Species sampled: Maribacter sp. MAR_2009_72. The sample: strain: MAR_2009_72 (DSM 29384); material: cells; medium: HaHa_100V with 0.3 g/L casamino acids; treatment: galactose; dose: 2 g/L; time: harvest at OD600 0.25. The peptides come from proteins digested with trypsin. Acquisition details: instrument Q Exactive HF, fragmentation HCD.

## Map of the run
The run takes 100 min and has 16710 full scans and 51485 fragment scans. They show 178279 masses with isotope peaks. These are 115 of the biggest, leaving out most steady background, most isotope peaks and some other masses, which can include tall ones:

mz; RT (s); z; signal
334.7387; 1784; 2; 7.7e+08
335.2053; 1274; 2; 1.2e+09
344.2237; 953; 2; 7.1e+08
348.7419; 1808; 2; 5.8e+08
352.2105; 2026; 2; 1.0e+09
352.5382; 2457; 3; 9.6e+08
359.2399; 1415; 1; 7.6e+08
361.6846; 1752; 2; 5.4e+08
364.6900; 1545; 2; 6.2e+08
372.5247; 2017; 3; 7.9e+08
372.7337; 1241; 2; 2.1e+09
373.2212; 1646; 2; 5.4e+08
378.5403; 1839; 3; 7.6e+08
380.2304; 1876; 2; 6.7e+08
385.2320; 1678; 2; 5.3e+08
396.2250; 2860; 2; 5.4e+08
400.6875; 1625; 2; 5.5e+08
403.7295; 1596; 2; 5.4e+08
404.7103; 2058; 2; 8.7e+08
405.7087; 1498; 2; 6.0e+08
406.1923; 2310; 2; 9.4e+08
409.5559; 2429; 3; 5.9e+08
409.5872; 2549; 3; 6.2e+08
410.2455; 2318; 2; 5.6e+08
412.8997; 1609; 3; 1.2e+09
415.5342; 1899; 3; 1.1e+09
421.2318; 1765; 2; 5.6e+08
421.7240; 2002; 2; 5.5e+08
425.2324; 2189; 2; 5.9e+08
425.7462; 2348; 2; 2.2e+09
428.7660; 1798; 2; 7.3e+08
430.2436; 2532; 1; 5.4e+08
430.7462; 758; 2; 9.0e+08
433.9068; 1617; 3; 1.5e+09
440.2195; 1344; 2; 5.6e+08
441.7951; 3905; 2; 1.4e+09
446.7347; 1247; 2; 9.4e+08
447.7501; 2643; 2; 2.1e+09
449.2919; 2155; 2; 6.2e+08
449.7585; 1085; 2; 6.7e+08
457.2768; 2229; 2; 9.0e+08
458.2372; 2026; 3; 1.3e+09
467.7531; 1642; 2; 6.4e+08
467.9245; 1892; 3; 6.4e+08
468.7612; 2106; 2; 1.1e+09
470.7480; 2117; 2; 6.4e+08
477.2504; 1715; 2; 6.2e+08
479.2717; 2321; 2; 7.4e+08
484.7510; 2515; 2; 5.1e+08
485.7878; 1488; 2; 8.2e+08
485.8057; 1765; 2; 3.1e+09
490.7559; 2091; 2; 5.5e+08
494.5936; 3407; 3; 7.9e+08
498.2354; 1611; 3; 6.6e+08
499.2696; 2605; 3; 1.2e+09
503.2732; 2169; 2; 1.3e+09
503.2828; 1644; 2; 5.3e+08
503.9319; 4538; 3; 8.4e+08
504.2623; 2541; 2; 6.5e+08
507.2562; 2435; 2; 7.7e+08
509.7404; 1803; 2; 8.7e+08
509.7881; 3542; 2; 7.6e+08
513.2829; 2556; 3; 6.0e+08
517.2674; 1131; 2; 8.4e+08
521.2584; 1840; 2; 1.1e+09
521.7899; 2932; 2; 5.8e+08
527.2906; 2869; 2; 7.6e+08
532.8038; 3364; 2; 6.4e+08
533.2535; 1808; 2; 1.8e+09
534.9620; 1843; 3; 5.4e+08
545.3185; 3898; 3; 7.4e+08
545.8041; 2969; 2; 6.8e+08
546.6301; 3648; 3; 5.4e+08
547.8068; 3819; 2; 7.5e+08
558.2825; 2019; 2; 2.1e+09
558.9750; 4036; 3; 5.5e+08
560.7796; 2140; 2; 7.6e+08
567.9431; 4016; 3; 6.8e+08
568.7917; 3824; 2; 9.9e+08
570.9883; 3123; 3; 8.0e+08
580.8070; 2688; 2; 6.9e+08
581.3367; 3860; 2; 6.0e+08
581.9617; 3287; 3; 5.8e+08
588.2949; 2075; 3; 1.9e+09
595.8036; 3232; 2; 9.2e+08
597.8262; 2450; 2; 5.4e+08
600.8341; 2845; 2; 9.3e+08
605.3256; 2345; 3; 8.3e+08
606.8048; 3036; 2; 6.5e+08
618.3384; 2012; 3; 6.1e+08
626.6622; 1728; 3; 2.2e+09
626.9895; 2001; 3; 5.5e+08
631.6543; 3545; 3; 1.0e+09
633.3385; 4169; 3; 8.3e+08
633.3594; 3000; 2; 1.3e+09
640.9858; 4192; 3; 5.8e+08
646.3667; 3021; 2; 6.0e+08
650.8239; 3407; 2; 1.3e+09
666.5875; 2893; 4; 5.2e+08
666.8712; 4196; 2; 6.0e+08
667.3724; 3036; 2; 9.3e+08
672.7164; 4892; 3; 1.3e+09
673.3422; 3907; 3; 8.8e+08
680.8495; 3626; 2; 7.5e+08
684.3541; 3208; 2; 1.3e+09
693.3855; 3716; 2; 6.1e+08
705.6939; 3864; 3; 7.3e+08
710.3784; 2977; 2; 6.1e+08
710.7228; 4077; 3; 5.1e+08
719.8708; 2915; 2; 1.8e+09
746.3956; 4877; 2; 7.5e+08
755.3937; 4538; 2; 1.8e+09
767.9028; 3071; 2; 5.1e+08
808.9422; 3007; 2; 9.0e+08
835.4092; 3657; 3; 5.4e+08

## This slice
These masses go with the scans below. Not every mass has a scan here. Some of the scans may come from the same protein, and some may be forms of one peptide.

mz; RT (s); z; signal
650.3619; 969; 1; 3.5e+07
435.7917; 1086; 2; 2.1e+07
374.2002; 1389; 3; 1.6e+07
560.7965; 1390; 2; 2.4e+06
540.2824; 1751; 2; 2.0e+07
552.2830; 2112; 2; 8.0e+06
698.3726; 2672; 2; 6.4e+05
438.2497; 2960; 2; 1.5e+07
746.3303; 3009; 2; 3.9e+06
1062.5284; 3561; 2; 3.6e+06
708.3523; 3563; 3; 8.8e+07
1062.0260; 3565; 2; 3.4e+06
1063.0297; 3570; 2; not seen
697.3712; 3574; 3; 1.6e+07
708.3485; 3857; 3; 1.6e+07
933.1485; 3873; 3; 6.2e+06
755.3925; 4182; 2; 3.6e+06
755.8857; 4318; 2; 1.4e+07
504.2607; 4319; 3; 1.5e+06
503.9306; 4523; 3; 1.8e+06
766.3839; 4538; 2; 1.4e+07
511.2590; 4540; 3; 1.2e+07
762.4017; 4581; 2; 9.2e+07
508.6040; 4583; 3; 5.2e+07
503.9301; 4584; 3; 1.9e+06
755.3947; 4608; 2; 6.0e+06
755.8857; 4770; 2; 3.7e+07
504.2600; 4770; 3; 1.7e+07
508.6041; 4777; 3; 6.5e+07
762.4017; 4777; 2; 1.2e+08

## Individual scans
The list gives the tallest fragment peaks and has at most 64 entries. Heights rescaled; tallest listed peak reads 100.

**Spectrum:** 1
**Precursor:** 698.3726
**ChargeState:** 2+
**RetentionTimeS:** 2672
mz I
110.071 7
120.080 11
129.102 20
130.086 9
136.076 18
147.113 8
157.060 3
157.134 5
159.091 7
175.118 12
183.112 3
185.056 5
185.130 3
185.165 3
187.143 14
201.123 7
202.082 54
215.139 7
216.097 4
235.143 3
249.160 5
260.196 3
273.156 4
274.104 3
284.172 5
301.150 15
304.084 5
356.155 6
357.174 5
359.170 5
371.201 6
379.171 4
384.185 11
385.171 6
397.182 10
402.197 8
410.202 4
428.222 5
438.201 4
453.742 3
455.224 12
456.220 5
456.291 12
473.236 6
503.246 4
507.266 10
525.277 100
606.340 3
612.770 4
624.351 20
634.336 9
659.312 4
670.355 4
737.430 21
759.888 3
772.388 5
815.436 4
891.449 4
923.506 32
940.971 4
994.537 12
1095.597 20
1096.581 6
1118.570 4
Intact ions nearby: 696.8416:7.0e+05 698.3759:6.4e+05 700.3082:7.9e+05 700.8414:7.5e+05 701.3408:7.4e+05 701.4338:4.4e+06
ID: SNVTAWLVPGSHK, 0.99
Marked peaks: 110.071 immonium H, 129.102 y1-H2O, 130.086 y1-NH3, 147.113 y1, 159.091 immonium W, 183.112 VT-H2O internal, 185.056 b2-NH3, 201.123 VT internal, 202.082 b2, 273.156 a3, 284.172 y2, 301.150 b3, 359.170 TAW internal, 371.201 y3, 379.171 PGSH internal, 384.185 b4-H2O, 385.171 b4-NH3, 402.197 b4, 428.222 y4, 453.742 y8-NH3²⁺, 455.224 b5-H2O, 473.236 b5, 507.266 y5-H2O, 525.277 y5, 606.340 y6-H2O, 624.351 y6, 659.312 b6, 737.430 y7, 772.388 b7, 923.506 y8, 994.537 y9, 1095.597 y10

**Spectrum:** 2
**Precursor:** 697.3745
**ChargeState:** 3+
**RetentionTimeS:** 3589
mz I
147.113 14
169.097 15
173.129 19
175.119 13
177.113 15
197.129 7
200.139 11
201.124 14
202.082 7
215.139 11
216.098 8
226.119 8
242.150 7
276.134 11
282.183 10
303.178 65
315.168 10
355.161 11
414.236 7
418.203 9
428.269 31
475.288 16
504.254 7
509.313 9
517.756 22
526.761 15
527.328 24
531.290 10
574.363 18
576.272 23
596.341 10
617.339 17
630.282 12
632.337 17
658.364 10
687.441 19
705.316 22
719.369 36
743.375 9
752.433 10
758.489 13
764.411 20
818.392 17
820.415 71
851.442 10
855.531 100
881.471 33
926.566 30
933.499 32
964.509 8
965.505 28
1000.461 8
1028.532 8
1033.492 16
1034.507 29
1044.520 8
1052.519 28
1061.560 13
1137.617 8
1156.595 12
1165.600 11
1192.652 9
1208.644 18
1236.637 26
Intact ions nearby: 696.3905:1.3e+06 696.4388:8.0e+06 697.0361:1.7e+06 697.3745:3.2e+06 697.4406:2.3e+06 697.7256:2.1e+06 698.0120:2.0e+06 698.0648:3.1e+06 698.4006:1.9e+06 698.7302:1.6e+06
ID: GDIKIPQEFQITSTIDQR as its M+1 isotope, 0.99
Marked peaks: 175.119 y1, 303.178 y2, 355.161 PQE internal, 414.236 b4, 418.203 y3, 509.313 b5-H2O, 531.290 y4, 632.337 y5, 719.369 y6, 743.375 PQEFQI internal, 752.433 b7, 820.415 y7, 881.471 b8, 933.499 y8, 1028.532 b9, 1044.520 y9-NH3, 1061.560 y9, 1156.595 b10, 1208.644 y10

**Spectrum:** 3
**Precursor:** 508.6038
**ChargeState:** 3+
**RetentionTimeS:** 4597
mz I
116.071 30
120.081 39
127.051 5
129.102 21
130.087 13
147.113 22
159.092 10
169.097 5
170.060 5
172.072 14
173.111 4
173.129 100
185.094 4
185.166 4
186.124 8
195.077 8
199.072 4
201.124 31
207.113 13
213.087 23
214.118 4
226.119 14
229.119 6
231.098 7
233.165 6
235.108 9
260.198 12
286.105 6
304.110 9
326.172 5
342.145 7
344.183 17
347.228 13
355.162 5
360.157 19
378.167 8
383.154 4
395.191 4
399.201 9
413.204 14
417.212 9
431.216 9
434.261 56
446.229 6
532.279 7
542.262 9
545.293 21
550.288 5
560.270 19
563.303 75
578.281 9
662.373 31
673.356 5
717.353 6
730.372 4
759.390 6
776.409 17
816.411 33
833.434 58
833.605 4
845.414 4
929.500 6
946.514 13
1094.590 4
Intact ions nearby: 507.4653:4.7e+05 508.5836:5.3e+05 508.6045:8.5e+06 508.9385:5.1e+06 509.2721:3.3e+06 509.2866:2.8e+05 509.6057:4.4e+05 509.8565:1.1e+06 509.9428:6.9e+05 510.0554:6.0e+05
ID: SLE[Methyl]SFLGNVESSLK, 0.90
Marked peaks: 120.081 immonium F, 129.102 y1-H2O, 130.087 y1-NH3, 147.113 y1, 172.072 GN internal, 173.129 a2, 186.124 NV-CO internal, 201.124 b2, 207.113 SF-CO internal, 213.087 E[Methyl]S-H2O internal, 214.118 NV internal, 229.119 VE internal, 231.098 E[Methyl]S internal, 235.108 SF internal, 260.198 y2, 326.172 b3-H2O, 344.183 b3, 347.228 y3, 360.157 E[Methyl]SF-H2O internal, 378.167 E[Methyl]SF internal, 413.204 b4-H2O, 431.216 b4, 434.261 y4, 545.293 y5-H2O, 550.288 a5, 560.270 b5-H2O, 563.303 y5, 578.281 b5, 662.373 y6, 673.356 b6-H2O, 730.372 b7-H2O, 759.390 y7-NH3, 776.409 y7, 816.411 y8-NH3, 833.434 y8, 845.414 b8-NH3, 929.500 y9-NH3, 946.514 y9

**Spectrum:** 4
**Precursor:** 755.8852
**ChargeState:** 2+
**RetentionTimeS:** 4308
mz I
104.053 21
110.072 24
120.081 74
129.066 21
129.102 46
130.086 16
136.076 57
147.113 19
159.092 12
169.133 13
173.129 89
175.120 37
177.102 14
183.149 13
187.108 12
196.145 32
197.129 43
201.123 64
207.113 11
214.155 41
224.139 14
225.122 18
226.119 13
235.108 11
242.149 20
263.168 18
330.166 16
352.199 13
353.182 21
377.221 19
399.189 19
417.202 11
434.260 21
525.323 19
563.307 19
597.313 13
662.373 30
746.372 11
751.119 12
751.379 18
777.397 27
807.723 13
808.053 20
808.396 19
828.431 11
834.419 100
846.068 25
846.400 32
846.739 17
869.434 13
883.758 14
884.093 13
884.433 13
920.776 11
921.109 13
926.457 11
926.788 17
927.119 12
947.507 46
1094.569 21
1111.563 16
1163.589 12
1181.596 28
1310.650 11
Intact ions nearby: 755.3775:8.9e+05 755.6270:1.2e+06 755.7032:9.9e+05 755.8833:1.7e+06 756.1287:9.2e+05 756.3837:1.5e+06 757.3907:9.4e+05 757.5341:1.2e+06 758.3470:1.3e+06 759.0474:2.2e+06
Against scan 3, the neutral mass is about 13.03 Da lighter. The peaks in common include that scan's b2, y1, y4, y5 and y6.
ID: SLESFLGN[Deamidated]VESSLK, 0.99
Marked peaks: 120.081 immonium F, 129.102 y1-H2O, 130.086 y1-NH3, 147.113 y1, 173.129 a2, 201.123 b2, 207.113 SF-CO internal, 235.108 SF internal, 330.166 b3, 399.189 b4-H2O, 417.202 b4, 434.260 y4, 563.307 y5, 662.373 y6, 777.397 y7, 834.419 y8, 947.507 y9, 1094.569 y10, 1163.589 y11-H2O, 1181.596 y11, 1310.650 y12

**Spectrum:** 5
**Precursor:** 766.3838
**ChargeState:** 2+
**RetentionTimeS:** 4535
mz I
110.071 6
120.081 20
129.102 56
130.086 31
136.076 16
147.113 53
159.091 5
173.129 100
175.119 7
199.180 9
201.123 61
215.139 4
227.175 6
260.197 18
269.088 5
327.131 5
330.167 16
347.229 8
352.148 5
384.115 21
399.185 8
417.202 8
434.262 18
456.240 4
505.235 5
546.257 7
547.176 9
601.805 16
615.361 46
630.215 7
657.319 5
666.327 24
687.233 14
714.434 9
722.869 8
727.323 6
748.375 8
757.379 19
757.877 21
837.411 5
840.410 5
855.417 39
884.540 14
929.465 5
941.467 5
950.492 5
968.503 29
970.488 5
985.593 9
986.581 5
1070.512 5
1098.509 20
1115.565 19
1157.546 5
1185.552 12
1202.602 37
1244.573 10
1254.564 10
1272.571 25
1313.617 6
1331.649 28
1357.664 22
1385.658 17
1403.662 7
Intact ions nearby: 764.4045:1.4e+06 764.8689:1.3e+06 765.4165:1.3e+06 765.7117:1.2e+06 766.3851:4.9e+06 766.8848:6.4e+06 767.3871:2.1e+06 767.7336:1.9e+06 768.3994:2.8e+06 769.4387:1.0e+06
Against scan 3, the neutral mass is about 7.96 Da heavier. Shared peaks include scan 3's b2, y1, y2, y3 and y4.
ID: SLESFLGNVESSLK with a sodium ion in place of a proton (+21.982 Da) (unlocalised), 0.90
Marked peaks: 120.081 immonium F, 129.102 y1-H2O, 130.086 y1-NH3, 147.113 y1, 173.129 a2, 201.123 b2, 260.197 y2, 330.167 b3, 347.229 y3, 399.185 b4-H2O, 417.202 b4, 434.262 y4, 546.257 b5-H2O, 601.805 y11²⁺, 657.319 y12-H2O²⁺, 666.327 y12²⁺, 722.869 y13²⁺, 757.379 precursor-H2O²⁺, 757.877 precursor-NH3²⁺, 837.411 y8-H2O, 855.417 y8, 929.465 b9-H2O, 950.492 y9-H2O, 968.503 y9, 1070.512 a10, 1098.509 b10, 1115.565 y10, 1202.602 y11, 1244.573 a12, 1254.564 b12-H2O, 1272.571 b12, 1331.649 y12, 1357.664 a13, 1385.658 b13

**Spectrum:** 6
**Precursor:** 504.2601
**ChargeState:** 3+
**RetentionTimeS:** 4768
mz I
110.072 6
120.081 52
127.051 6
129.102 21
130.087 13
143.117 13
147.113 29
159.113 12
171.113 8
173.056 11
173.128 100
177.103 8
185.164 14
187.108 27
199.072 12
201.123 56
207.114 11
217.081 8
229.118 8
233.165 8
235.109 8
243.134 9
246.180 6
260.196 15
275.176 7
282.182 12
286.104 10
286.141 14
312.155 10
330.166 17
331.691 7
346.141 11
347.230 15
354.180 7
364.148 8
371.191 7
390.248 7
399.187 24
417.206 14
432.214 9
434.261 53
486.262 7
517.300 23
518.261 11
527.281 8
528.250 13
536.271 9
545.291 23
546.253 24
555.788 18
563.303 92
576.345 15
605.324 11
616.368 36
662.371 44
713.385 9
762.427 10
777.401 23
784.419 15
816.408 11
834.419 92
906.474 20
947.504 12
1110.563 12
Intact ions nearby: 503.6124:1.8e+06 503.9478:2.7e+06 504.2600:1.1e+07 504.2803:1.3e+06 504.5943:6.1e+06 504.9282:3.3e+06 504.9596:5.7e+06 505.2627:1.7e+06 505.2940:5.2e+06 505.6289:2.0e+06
The same neutral mass as scan 4, at another charge, but 8 min later. Recurring here: scan 4's b3, y1, y4, y5, y6, y7, y8 and y9.
ID: SLESFLGN[Deamidated]VESSLK, 0.99
Marked peaks: 120.081 immonium F, 129.102 y1-H2O, 130.087 y1-NH3, 143.117 LG-CO internal, 147.113 y1, 171.113 LG internal, 173.056 GN[Deamidated] internal, 173.128 a2, 199.072 ES-H2O internal, 201.123 b2, 207.114 SF-CO internal, 217.081 ES internal, 229.118 VE internal, 235.109 SF internal, 243.134 LE internal, 260.196 y2, 286.141 LGN[Deamidated] internal, 312.155 b3-H2O, 330.166 b3, 331.691 y6²⁺, 346.141 ESF-H2O internal, 347.230 y3, 364.148 ESF internal, 399.187 b4-H2O, 434.261 y4, 545.291 y5-H2O, 546.253 b5-H2O, 563.303 y5, 662.371 y6, 777.401 y7, 816.408 y8-H2O, 834.419 y8, 947.504 y9

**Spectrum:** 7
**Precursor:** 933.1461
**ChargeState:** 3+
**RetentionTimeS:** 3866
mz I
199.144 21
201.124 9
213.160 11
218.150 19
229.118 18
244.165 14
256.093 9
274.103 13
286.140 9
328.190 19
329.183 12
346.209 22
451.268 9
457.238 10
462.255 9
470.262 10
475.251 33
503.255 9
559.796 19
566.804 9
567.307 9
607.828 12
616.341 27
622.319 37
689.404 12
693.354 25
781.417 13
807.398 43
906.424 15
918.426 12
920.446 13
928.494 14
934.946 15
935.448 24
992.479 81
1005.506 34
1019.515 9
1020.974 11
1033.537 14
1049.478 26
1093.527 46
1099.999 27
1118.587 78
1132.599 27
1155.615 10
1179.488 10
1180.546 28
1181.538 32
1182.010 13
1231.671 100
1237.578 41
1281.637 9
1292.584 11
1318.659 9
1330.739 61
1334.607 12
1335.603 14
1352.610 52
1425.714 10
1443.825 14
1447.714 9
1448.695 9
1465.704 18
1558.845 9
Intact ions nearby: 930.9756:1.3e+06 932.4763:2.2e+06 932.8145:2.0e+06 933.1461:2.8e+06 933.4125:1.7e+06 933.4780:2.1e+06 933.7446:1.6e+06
ID: VVENTPHEVLLVLDGSTGQNAFEQAK as its M+2 isotope, 0.99
Marked peaks: 199.144 b2, 201.124 y2-NH3, 213.160 VL internal, 218.150 y2, 229.118 VE internal, 286.140 LDG internal, 328.190 b3, 329.183 y3-NH3, 346.209 y3, 457.238 y4-H2O, 475.251 y4, 503.255 b9²⁺, 559.796 b10²⁺, 607.828 b11-NH3²⁺, 616.341 b11²⁺, 622.319 y5, 689.404 PHEVLL internal, 693.354 y6, 807.398 y7, 906.424 b8, 918.426 y8-NH3, 935.448 y8, 992.479 y9, 1005.506 b9, 1093.527 y10, 1118.587 b10, 1231.671 b11, 1237.578 y12, 1330.739 b12, 1334.607 y13-H2O, 1335.603 y13-H2O 13C, 1352.610 y13, 1443.825 b13, 1465.704 y14, 1558.845 b14

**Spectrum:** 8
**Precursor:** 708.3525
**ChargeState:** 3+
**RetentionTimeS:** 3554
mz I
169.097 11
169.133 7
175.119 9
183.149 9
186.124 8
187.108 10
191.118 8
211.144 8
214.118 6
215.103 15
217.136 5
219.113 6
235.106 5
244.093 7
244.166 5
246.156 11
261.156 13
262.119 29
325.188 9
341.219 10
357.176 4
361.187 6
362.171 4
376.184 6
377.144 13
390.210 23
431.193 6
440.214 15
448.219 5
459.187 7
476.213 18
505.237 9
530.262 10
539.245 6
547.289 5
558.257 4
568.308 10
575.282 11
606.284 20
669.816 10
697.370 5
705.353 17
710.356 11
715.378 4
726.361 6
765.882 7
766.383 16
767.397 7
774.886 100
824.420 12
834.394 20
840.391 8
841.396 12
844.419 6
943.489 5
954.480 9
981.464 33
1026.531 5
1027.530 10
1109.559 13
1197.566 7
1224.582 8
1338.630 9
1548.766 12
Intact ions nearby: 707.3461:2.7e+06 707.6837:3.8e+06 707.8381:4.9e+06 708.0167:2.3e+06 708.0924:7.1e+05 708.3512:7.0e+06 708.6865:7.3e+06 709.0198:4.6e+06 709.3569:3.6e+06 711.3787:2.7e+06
ID: VDFNVPLNDKFEVTDTNR, 0.99
Marked peaks: 175.119 y1, 183.149 PL-CO internal, 186.124 NV-CO internal, 187.108 a2, 211.144 PL internal, 214.118 NV internal, 215.103 b2, 262.119 FN internal, 325.188 PLN internal, 361.187 FNV internal, 362.171 b3, 376.184 FEV internal, 377.144 DFN internal, 390.210 y3, 440.214 PLND internal, 448.219 a4, 459.187 b4-NH3, 476.213 b4, 505.237 y4, 547.289 a5, 558.257 b5-NH3, 568.308 PLNDK internal, 575.282 b5, 606.284 y5, 669.816 y11²⁺, 705.353 y6, 715.378 PLNDKF internal, 726.361 y12²⁺, 765.882 y13-H2O²⁺, 774.886 y13²⁺, 824.420 y14²⁺, 834.394 y7, 981.464 y8, 1109.559 y9, 1224.582 y10, 1338.630 y11, 1548.766 y13

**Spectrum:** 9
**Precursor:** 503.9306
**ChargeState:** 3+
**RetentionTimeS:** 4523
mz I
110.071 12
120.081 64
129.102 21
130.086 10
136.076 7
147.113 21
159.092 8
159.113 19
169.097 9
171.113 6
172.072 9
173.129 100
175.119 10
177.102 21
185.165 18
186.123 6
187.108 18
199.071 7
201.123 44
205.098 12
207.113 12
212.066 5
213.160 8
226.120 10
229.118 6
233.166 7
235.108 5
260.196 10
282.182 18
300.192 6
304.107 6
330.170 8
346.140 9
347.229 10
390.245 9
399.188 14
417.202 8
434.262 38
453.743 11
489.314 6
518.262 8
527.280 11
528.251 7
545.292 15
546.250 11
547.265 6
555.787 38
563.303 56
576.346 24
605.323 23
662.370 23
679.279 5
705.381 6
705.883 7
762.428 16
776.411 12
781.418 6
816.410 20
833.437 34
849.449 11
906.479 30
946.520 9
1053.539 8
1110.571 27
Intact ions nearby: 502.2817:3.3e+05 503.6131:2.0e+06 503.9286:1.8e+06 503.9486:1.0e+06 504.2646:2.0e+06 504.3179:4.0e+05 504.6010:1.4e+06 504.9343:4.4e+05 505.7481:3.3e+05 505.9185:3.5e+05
Compared with scan 4, this peptide measures about 0.99 Da lighter. The peaks in common include that scan's b2, b3, b4, y1, y4, y5 and y6. Shifted by that mass: scan 4's y7 to 776.411, y8 to 833.437, y9 to 946.520.
ID: SLESFLGNVESSLK, 0.99
Marked peaks: 120.081 immonium F, 129.102 y1-H2O, 130.086 y1-NH3, 147.113 y1, 171.113 LG internal, 172.072 GN internal, 173.129 a2, 201.123 b2, 207.113 SF-CO internal, 229.118 VE internal, 235.108 SF internal, 260.196 y2, 330.170 b3, 347.229 y3, 399.188 b4-H2O, 417.202 b4, 434.262 y4, 545.292 y5-H2O, 546.250 b5-H2O, 563.303 y5, 662.370 y6, 776.411 y7, 816.410 y8-NH3, 833.437 y8, 946.520 y9
Another precursor seems to contribute: VSLVGFGSWSVSKR [z=3] - 175.119 y1, 187.108 b2, 300.192 b3, 390.245 y3, 489.314 y4, 576.346 y5, 762.428 y6, 906.479 y8, 1110.571 y10

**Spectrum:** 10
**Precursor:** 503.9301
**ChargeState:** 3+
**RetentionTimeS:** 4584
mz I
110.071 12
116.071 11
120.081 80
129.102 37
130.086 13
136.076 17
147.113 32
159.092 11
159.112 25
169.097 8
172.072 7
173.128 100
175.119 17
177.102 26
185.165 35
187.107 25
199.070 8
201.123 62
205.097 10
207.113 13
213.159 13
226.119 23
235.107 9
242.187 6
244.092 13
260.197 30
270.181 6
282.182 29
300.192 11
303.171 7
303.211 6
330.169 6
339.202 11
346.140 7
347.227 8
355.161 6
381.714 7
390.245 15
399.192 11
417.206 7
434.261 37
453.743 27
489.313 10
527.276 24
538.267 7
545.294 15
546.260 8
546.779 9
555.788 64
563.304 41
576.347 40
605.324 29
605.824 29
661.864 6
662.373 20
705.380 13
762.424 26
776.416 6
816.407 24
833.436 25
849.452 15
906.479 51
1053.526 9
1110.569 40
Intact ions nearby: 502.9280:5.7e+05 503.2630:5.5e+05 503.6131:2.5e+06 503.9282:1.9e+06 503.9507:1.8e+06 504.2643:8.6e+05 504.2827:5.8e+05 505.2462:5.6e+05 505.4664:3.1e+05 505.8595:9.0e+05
The same precursor as scan 9. Shared peaks include that scan's y1, y2, y3, y4, y5, y6, y7 and y8.
ID: SLESFLGNVESSLK, 0.99
Marked peaks: 120.081 immonium F, 129.102 y1-H2O, 130.086 y1-NH3, 147.113 y1, 173.128 a2, 201.123 b2, 242.187 y2-H2O, 260.197 y2, 330.169 b3, 347.227 y3, 399.192 b4-H2O, 434.261 y4, 545.294 y5-H2O, 546.260 b5-H2O, 563.304 y5, 662.373 y6, 776.416 y7, 816.407 y8-NH3, 833.436 y8
Another precursor seems to contribute: VSLVGFGSWSVSKR [z=3] - 175.119 y1, 187.107 b2, 300.192 b3, 390.245 y3, 489.313 y4, 576.347 y5, 762.424 y6, 906.479 y8, 1110.569 y10

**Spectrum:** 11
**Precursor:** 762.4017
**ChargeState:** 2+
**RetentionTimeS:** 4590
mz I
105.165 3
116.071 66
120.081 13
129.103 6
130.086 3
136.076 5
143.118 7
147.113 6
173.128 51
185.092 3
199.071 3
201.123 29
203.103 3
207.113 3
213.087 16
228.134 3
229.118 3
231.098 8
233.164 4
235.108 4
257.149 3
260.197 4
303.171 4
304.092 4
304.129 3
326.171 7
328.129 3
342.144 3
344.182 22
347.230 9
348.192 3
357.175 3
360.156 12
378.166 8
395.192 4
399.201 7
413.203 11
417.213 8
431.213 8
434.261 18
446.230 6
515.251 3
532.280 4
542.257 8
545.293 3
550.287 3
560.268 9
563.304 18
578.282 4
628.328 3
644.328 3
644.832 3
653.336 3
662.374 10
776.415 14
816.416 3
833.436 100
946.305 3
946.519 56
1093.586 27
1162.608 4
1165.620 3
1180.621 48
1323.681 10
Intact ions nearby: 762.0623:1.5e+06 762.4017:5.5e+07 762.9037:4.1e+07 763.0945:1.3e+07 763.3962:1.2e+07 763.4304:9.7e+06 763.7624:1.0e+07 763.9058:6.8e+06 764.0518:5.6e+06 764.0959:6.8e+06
Same neutral mass as scan 3, at another charge and at about the same time. The peaks in common include scan 3's y2, y3, y4, y5, y6, y7, y8 and y9.
ID: SLE[Methyl]SFLGNVESSLK, 0.90
Marked peaks: 120.081 immonium F, 129.103 y1-H2O, 130.086 y1-NH3, 147.113 y1, 173.128 a2, 201.123 b2, 203.103 E[Methyl]S-CO internal, 207.113 SF-CO internal, 213.087 E[Methyl]S-H2O internal, 229.118 VE internal, 231.098 E[Methyl]S internal, 235.108 SF internal, 257.149 LE[Methyl] internal, 260.197 y2, 326.171 b3-H2O, 344.182 b3, 347.230 y3, 348.192 SFL internal, 360.156 E[Methyl]SF-H2O internal, 378.166 E[Methyl]SF internal, 413.203 b4-H2O, 431.213 b4, 434.261 y4, 545.293 y5-H2O, 550.287 a5, 560.268 b5-H2O, 563.304 y5, 578.282 b5, 653.336 y12-H2O²⁺, 662.374 y6, 776.415 y7, 816.416 y8-NH3, 833.436 y8, 946.519 y9, 1093.586 y10, 1162.608 y11-H2O, 1180.621 y11, 1323.681 y12

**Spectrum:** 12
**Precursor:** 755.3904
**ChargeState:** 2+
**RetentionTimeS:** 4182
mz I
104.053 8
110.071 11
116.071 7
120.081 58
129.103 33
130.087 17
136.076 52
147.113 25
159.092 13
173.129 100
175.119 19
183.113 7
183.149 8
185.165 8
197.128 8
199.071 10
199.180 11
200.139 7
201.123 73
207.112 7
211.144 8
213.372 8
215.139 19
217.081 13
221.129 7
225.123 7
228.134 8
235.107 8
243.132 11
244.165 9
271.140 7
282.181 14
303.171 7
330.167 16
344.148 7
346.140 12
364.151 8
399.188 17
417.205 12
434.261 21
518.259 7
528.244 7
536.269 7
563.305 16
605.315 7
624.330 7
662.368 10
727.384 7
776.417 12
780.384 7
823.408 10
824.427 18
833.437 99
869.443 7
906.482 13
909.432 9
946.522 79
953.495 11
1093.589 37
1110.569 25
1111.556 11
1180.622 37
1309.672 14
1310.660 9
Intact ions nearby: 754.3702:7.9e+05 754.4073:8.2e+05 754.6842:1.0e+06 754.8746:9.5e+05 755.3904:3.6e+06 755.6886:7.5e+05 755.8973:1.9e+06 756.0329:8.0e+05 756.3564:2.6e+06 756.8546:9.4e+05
Same neutral mass as scan 10, at another charge, but 7 min earlier. The peaks in common include scan 10's b2, b3, y1, y4, y5, y6, y7 and y8.
ID: SLESFLGNVESSLK, 0.99
Marked peaks: 120.081 immonium F, 129.103 y1-H2O, 130.087 y1-NH3, 147.113 y1, 173.129 a2, 183.113 b2-H2O, 199.071 ES-H2O internal, 201.123 b2, 207.112 SF-CO internal, 215.139 LE-CO internal, 217.081 ES internal, 225.123 LE-H2O internal, 235.107 SF internal, 243.132 LE internal, 271.140 GNV internal, 330.167 b3, 346.140 ESF-H2O internal, 364.151 ESF internal, 399.188 b4-H2O, 434.261 y4, 563.305 y5, 662.368 y6, 776.417 y7, 833.437 y8, 946.522 y9, 1093.589 y10, 1180.622 y11, 1309.672 y12

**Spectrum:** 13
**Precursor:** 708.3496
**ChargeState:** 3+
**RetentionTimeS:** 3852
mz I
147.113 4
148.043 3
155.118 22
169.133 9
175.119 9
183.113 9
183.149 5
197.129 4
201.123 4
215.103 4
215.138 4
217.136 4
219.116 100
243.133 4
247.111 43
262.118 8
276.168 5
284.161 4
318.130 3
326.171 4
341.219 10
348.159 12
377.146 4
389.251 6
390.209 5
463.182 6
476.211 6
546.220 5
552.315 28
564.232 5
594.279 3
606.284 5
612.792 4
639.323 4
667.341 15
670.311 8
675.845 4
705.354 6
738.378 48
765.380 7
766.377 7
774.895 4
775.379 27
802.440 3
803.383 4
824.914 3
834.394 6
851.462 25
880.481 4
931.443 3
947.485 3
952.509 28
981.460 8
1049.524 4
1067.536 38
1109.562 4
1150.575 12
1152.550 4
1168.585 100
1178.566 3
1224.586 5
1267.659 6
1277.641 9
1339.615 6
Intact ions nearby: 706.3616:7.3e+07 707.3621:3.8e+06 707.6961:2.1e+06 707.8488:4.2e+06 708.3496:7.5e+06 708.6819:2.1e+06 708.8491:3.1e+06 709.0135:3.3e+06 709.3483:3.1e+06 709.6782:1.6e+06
Same precursor as scan 8, but 5 min later. Shared peaks include scan 8's y3, y5, y6, y7, y8, y9, y10 and y13²⁺.
ID: VDFNVPLNDKFEVTDTNR, 0.90
Marked peaks: 175.119 y1, 215.103 b2, 390.209 y3, 476.211 b4, 606.284 y5, 612.792 y10²⁺, 705.354 y6, 766.377 y13-NH3²⁺, 774.895 y13²⁺, 834.394 y7, 981.460 y8, 1109.562 y9, 1224.586 y10

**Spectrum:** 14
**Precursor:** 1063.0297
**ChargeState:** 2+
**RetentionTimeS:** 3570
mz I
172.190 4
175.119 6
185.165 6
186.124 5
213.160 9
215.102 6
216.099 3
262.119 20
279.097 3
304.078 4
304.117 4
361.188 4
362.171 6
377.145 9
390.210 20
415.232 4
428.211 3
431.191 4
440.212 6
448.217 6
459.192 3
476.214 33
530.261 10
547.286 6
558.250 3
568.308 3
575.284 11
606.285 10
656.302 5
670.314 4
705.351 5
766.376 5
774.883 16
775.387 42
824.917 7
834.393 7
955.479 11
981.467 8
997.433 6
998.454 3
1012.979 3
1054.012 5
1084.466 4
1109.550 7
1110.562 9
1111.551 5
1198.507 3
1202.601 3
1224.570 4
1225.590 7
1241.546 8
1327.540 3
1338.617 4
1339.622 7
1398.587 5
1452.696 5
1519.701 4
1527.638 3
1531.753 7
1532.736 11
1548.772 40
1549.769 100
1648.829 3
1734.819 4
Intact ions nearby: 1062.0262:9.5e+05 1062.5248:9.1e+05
ID: VDFNVPLN[Deamidated]DKFEVTDTNR as its M+1 isotope, 0.90
Marked peaks: 175.119 y1, 215.102 b2, 216.099 TN internal, 262.119 FN internal, 361.188 FNV internal, 362.171 b3, 377.145 DFN internal, 390.210 y3, 448.217 a4, 459.192 b4-NH3, 476.214 b4, 547.286 a5, 558.250 b5-NH3, 575.284 b5, 606.285 y5, 670.314 y11²⁺, 705.351 y6, 766.376 y13-H2O²⁺, 775.387 y13²⁺, 824.917 y14²⁺, 834.393 y7, 955.479 y16²⁺, 981.467 y8, 998.454 b9-NH3, 1012.979 y17²⁺, 1054.012 precursor-NH3²⁺, 1109.550 y9, 1110.562 y9 13C, 1224.570 y10, 1339.622 y11, 1452.696 y12, 1531.753 y13-H2O, 1532.736 y13-NH3, 1549.769 y13, 1648.829 y14, 1734.819 b15

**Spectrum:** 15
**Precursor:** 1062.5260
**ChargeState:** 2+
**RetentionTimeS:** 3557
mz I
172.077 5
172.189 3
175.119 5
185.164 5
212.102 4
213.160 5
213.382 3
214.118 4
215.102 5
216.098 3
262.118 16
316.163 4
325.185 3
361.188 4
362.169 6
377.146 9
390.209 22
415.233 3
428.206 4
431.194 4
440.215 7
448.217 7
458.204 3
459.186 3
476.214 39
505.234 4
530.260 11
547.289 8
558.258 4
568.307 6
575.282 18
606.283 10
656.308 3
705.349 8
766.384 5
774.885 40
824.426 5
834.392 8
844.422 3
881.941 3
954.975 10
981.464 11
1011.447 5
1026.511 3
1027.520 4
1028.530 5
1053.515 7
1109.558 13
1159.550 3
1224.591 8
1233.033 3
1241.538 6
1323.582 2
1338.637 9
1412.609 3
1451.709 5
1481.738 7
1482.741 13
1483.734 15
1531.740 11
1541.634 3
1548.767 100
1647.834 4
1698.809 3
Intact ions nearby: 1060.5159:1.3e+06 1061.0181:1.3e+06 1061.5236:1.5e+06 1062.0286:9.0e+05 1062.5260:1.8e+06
ID: VDFNVPLNDKFEVTDTNR as its M+1 isotope, 0.99
Marked peaks: 175.119 y1, 214.118 NV internal, 215.102 b2, 216.098 TN internal, 262.118 FN internal, 325.185 PLN internal, 361.188 FNV internal, 362.169 b3, 377.146 DFN internal, 390.209 y3, 440.215 PLND internal, 448.217 a4, 458.204 b4-H2O, 459.186 b4-NH3, 476.214 b4, 505.234 y4, 547.289 a5, 558.258 b5-NH3, 568.307 PLNDK internal, 575.282 b5, 606.283 y5, 705.349 y6, 774.885 y13²⁺, 824.426 y14²⁺, 834.392 y7, 954.975 y16²⁺, 981.464 y8, 1053.515 precursor-NH3²⁺, 1109.558 y9, 1224.591 y10, 1338.637 y11, 1451.709 y12, 1531.740 y13-NH3, 1548.767 y13, 1647.834 y14

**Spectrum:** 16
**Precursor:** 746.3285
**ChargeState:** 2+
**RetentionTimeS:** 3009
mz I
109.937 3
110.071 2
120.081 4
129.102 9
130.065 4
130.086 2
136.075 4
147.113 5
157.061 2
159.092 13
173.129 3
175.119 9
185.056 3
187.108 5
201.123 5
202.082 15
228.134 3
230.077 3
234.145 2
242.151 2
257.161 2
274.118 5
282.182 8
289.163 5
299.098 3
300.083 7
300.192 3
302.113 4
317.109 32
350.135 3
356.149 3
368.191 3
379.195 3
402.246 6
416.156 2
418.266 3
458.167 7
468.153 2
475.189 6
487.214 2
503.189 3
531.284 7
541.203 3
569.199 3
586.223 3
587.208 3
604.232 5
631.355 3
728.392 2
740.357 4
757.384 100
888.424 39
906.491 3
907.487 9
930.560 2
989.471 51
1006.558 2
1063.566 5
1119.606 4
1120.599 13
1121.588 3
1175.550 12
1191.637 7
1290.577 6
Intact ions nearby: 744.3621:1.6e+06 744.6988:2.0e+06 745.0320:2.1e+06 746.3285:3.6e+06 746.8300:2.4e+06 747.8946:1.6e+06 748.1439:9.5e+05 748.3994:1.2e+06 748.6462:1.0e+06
ID: SNDWTMPEEINR, 0.99
Marked peaks: 159.092 immonium W, 175.119 y1, 185.056 b2-NH3, 202.082 b2, 228.134 IN internal, 230.077 ND internal, 274.118 DW-CO internal, 289.163 y2, 299.098 b3-H2O, 300.083 b3-NH3, 302.113 DW internal, 317.109 b3, 379.195 y6²⁺, 402.246 y3, 416.156 NDW internal, 503.189 b4, 531.284 y4, 586.223 b5-H2O, 587.208 b5-NH3, 604.232 b5, 740.357 y6-NH3, 757.384 y6, 888.424 y7, 989.471 y8, 1175.550 y9, 1290.577 y10

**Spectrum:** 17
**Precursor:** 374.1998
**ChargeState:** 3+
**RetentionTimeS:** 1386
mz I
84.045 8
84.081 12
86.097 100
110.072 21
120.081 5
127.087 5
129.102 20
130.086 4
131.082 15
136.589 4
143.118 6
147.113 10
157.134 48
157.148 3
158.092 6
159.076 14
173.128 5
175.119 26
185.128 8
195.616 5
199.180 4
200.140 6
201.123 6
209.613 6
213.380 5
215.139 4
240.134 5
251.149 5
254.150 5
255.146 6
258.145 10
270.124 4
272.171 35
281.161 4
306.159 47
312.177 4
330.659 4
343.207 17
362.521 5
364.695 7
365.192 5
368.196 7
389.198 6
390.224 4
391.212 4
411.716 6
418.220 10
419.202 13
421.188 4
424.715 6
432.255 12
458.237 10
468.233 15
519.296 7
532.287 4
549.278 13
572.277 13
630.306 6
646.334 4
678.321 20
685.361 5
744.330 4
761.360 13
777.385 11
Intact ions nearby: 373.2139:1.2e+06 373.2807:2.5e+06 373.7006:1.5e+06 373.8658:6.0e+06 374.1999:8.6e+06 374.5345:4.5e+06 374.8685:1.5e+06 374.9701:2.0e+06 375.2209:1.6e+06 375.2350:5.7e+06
ID: QGIHLNDAPR, 0.99
Marked peaks: 84.045 immonium Q-NH3, 86.097 immonium L/I, 110.072 immonium H, 136.589 y2²⁺, 158.092 a2, 175.119 y1, 209.613 b4-H2O²⁺, 251.149 IH internal, 255.146 y2-NH3, 272.171 y2, 281.161 b3-H2O, 343.207 y3, 365.192 HLN internal, 368.196 precursor-H2O³⁺, 411.716 y7²⁺, 418.220 b4-H2O, 419.202 b4-NH3, 458.237 y4, 532.287 b5-NH3, 572.277 y5, 646.334 b6-NH3, 685.361 y6, 761.360 b7-NH3

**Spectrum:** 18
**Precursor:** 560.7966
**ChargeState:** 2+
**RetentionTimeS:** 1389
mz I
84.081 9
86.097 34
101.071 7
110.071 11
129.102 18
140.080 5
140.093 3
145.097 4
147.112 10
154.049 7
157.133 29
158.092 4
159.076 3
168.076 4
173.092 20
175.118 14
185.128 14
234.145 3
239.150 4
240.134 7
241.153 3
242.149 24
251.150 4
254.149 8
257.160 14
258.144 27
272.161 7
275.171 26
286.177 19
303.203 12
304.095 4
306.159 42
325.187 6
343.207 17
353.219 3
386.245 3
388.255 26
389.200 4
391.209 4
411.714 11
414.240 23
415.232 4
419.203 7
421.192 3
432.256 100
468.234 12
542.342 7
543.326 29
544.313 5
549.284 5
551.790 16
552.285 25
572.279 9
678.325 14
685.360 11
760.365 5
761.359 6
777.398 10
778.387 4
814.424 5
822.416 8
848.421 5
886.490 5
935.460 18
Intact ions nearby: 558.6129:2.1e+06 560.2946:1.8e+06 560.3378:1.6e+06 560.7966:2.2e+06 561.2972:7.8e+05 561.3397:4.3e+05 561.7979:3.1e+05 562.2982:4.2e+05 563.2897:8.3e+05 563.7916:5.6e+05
The same neutral mass as scan 17, at another charge and at about the same time. Shared peaks include that scan's y1, y3, y5, y6 and y7²⁺.
ID: QGIHLNDAPR, 0.90
Marked peaks: 86.097 immonium L/I, 101.071 a1, 110.071 immonium H, 158.092 a2, 168.076 b2-H2O, 175.118 y1, 343.207 y3, 411.714 y7²⁺, 419.203 b4-NH3, 551.790 precursor-H2O²⁺, 552.285 precursor-NH3²⁺, 572.279 y5, 685.360 y6, 760.365 b7-H2O, 761.359 b7-NH3, 778.387 b7, 822.416 y7
Another precursor seems to contribute: ALSAVEKDMR [z=2] - 185.128 b2, 272.161 b3, 306.159 y2, 549.284 y4, 678.325 y5, 814.424 b8, 935.460 y8

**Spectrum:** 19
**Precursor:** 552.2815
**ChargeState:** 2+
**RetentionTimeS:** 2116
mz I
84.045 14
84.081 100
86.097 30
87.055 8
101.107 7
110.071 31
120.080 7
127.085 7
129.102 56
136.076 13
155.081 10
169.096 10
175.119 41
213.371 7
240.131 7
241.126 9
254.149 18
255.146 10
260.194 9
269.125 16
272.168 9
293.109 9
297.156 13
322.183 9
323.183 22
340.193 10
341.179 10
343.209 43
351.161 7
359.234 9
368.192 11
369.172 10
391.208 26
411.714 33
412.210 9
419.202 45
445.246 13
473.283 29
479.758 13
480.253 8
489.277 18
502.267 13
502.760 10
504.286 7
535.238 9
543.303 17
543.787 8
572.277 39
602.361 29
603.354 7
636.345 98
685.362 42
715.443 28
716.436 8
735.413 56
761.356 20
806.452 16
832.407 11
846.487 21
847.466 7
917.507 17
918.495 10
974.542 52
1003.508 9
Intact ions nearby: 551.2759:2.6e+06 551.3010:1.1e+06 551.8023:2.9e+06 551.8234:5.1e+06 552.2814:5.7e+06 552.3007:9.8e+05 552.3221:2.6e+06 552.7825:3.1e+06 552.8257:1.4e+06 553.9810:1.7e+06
Compared with scan 17, the neutral mass is about 17.03 Da lighter. The peaks in common include that scan's y1, y2, y3, y5, y6 and y7²⁺.
ID: [Gln->pyro-Glu]-QGIHLNDAPR, 0.99
Marked peaks: 84.045 a1, 86.097 immonium L/I, 87.055 immonium N, 110.071 immonium H, 175.119 y1, 254.149 a3, 255.146 y2-NH3, 272.168 y2, 343.209 y3, 391.208 a4, 411.714 y7²⁺, 419.202 b4, 572.277 y5, 685.362 y6, 761.356 b7
Another precursor seems to contribute: KGAMLINLSR [z=2] - 489.277 y4, 602.361 y5, 715.443 y6, 846.487 y7, 974.542 y9

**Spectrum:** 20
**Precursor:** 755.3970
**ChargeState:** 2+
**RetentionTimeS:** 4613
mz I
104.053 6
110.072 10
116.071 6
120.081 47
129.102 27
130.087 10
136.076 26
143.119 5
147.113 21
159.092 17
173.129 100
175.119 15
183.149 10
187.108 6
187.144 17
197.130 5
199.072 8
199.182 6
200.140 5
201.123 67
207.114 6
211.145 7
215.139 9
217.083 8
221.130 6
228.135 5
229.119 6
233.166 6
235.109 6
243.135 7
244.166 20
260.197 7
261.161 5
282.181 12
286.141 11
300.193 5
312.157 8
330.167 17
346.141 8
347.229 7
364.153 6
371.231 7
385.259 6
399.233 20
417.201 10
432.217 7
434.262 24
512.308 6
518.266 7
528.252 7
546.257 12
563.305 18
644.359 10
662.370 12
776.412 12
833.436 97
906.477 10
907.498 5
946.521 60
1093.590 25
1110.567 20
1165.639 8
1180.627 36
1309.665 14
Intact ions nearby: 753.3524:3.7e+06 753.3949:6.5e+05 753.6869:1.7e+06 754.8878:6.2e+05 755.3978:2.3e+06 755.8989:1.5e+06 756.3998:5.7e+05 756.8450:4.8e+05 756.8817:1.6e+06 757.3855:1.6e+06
Same neutral mass as scan 9, at another charge, but 2 min later. The peaks in common include that scan's y2, y3, y4, y5, y6, y7, y8 and y9.
ID: SLESFLGNVESSLK, 0.99
Marked peaks: 120.081 immonium F, 129.102 y1-H2O, 130.087 y1-NH3, 147.113 y1, 173.129 a2, 199.072 ES-H2O internal, 201.123 b2, 207.114 SF-CO internal, 215.139 LE-CO internal, 217.083 ES internal, 229.119 VE internal, 233.166 FL-CO internal, 235.109 SF internal, 243.135 LE internal, 260.197 y2, 261.161 FL internal, 312.157 b3-H2O, 330.167 b3, 346.141 ESF-H2O internal, 347.229 y3, 364.153 ESF internal, 417.201 b4, 434.262 y4, 546.257 b5-H2O, 563.305 y5, 644.359 y6-H2O, 662.370 y6, 776.412 y7, 833.436 y8, 946.521 y9, 1093.590 y10, 1180.627 y11, 1309.665 y12

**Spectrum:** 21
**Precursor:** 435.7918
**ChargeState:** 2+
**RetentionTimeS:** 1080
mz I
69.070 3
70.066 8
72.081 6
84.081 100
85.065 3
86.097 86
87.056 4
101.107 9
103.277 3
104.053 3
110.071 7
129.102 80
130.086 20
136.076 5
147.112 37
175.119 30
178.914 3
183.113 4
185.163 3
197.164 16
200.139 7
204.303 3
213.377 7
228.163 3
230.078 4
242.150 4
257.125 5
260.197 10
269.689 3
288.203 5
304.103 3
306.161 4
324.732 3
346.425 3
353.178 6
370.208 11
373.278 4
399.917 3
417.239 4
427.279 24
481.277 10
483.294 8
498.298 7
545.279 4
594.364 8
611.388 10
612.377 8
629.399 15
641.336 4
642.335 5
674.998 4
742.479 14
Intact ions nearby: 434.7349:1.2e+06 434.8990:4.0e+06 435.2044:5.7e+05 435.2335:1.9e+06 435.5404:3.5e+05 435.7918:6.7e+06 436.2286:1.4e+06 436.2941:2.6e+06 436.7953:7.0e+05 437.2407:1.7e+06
ID: KIQQLIK, 0.95
Marked peaks: 84.081 immonium K-NH3, 86.097 immonium L/I, 101.107 a1, 129.102 y1-H2O, 130.086 y1-NH3, 147.112 y1, 242.150 IQ internal, 257.125 QQ internal, 260.197 y2, 370.208 IQQ internal, 373.278 y3, 427.279 precursor-NH3²⁺, 481.277 b4-NH3, 483.294 IQQL internal, 498.298 b4, 594.364 b5-NH3, 611.388 b5, 612.377 y5-NH3, 629.399 y5, 742.479 y6

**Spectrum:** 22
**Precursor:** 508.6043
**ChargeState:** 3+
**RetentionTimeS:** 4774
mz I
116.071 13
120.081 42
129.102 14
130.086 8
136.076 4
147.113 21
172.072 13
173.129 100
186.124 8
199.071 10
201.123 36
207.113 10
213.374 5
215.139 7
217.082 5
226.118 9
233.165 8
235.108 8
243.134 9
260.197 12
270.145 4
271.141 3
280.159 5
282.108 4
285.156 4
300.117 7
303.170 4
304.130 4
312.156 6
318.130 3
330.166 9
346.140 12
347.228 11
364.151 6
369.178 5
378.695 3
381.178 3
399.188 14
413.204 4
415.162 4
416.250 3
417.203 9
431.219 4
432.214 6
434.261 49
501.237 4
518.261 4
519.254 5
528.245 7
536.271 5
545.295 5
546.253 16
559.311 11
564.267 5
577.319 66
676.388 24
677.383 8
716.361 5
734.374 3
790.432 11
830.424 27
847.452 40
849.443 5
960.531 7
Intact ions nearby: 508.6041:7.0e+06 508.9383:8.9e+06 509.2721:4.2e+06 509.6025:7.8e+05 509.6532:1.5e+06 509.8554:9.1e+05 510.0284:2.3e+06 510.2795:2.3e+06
Same precursor as scan 3, but 3 min later. A modification may sit on another residue here, which would move the fragments between the two sites. Recurring here: scan 3's b2, y1, y2, y3 and y4.
ID: SLESFLGNVE[Methyl]SSLK, 0.90
Marked peaks: 120.081 immonium F, 129.102 y1-H2O, 130.086 y1-NH3, 147.113 y1, 172.072 GN internal, 173.129 a2, 199.071 ES-H2O internal, 201.123 b2, 207.113 SF-CO internal, 215.139 LE-CO internal, 217.082 ES internal, 235.108 SF internal, 243.134 LE internal, 260.197 y2, 271.141 GNV internal, 280.159 y5-H2O²⁺, 285.156 LGN internal, 300.117 E[Methyl]SS-H2O internal, 312.156 b3-H2O, 318.130 E[Methyl]SS internal, 330.166 b3, 346.140 ESF-H2O internal, 347.228 y3, 364.151 ESF internal, 399.188 b4-H2O, 416.250 y4-H2O, 417.203 b4, 434.261 y4, 536.271 a5, 546.253 b5-H2O, 559.311 y5-H2O, 564.267 b5, 577.319 y5, 676.388 y6, 716.361 b7-H2O, 734.374 b7, 790.432 y7, 830.424 y8-NH3, 847.452 y8, 960.531 y9

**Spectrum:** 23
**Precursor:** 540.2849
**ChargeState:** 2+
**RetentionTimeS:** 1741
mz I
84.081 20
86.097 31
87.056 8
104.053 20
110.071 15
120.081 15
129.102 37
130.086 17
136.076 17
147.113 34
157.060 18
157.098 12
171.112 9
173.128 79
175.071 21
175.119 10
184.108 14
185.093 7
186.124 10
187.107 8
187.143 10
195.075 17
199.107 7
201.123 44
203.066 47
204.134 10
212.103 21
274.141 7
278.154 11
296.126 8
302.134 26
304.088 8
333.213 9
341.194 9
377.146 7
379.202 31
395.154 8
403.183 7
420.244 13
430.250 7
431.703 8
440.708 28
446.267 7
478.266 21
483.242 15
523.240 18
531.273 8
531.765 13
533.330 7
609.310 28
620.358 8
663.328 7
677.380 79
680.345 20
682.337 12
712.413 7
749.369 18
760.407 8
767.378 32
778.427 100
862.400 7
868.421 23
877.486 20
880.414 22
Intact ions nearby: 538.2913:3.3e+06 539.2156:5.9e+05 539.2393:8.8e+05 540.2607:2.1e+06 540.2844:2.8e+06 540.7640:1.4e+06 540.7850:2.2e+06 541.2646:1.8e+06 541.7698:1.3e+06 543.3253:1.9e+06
ID: SDVTGSISSVK, 0.99
Marked peaks: 84.081 immonium K-NH3, 86.097 immonium L/I, 129.102 y1-H2O, 130.086 y1-NH3, 147.113 y1, 175.071 a2, 203.066 b2, 274.141 a3, 302.134 b3, 333.213 y3, 403.183 b4, 420.244 y4, 430.250 y9-H2O²⁺, 531.273 precursor-H2O²⁺, 531.765 precursor-NH3²⁺, 533.330 y5, 620.358 y6, 677.380 y7, 778.427 y8

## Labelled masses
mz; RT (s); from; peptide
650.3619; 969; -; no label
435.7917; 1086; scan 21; KIQQLIK
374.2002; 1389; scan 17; QGIHLNDAPR
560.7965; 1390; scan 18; QGIHLNDAPR
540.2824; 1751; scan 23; SDVTGSISSVK
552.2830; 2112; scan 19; [Gln->pyro-Glu]-QGIHLNDAPR
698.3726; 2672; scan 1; SNVTAWLVPGSHK
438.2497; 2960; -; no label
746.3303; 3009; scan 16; SNDWTMPEEINR
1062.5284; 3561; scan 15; VDFNVPLNDKFEVTDTNR as its M+1 isotope
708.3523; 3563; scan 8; VDFNVPLNDKFEVTDTNR
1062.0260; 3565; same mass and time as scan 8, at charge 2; VDFNVPLNDKFEVTDTNR
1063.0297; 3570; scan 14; VDFNVPLN[Deamidated]DKFEVTDTNR as its M+1 isotope
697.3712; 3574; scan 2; GDIKIPQEFQITSTIDQR as its M+1 isotope
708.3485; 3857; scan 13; VDFNVPLNDKFEVTDTNR
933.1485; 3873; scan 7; VVENTPHEVLLVLDGSTGQNAFEQAK as its M+2 isotope
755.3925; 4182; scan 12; SLESFLGNVESSLK
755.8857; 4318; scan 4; SLESFLGN[Deamidated]VESSLK
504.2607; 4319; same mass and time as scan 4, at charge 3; SLESFLGN[Deamidated]VESSLK
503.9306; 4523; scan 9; SLESFLGNVESSLK
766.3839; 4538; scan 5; SLESFLGNVESSLK with a sodium ion in place of a proton (+21.982 Da) (unlocalised)
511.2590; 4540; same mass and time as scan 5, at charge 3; SLESFLGNVESSLK with a sodium ion in place of a proton (+21.982 Da); the site is not settled
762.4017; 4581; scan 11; SLE[Methyl]SFLGNVESSLK
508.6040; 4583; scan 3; SLE[Methyl]SFLGNVESSLK
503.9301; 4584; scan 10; SLESFLGNVESSLK
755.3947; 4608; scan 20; SLESFLGNVESSLK
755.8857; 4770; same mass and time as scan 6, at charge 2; SLESFLGN[Deamidated]VESSLK
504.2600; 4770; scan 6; SLESFLGN[Deamidated]VESSLK
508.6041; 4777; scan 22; SLESFLGNVE[Methyl]SSLK
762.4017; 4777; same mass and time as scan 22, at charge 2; SLESFLGNVE[Methyl]SSLK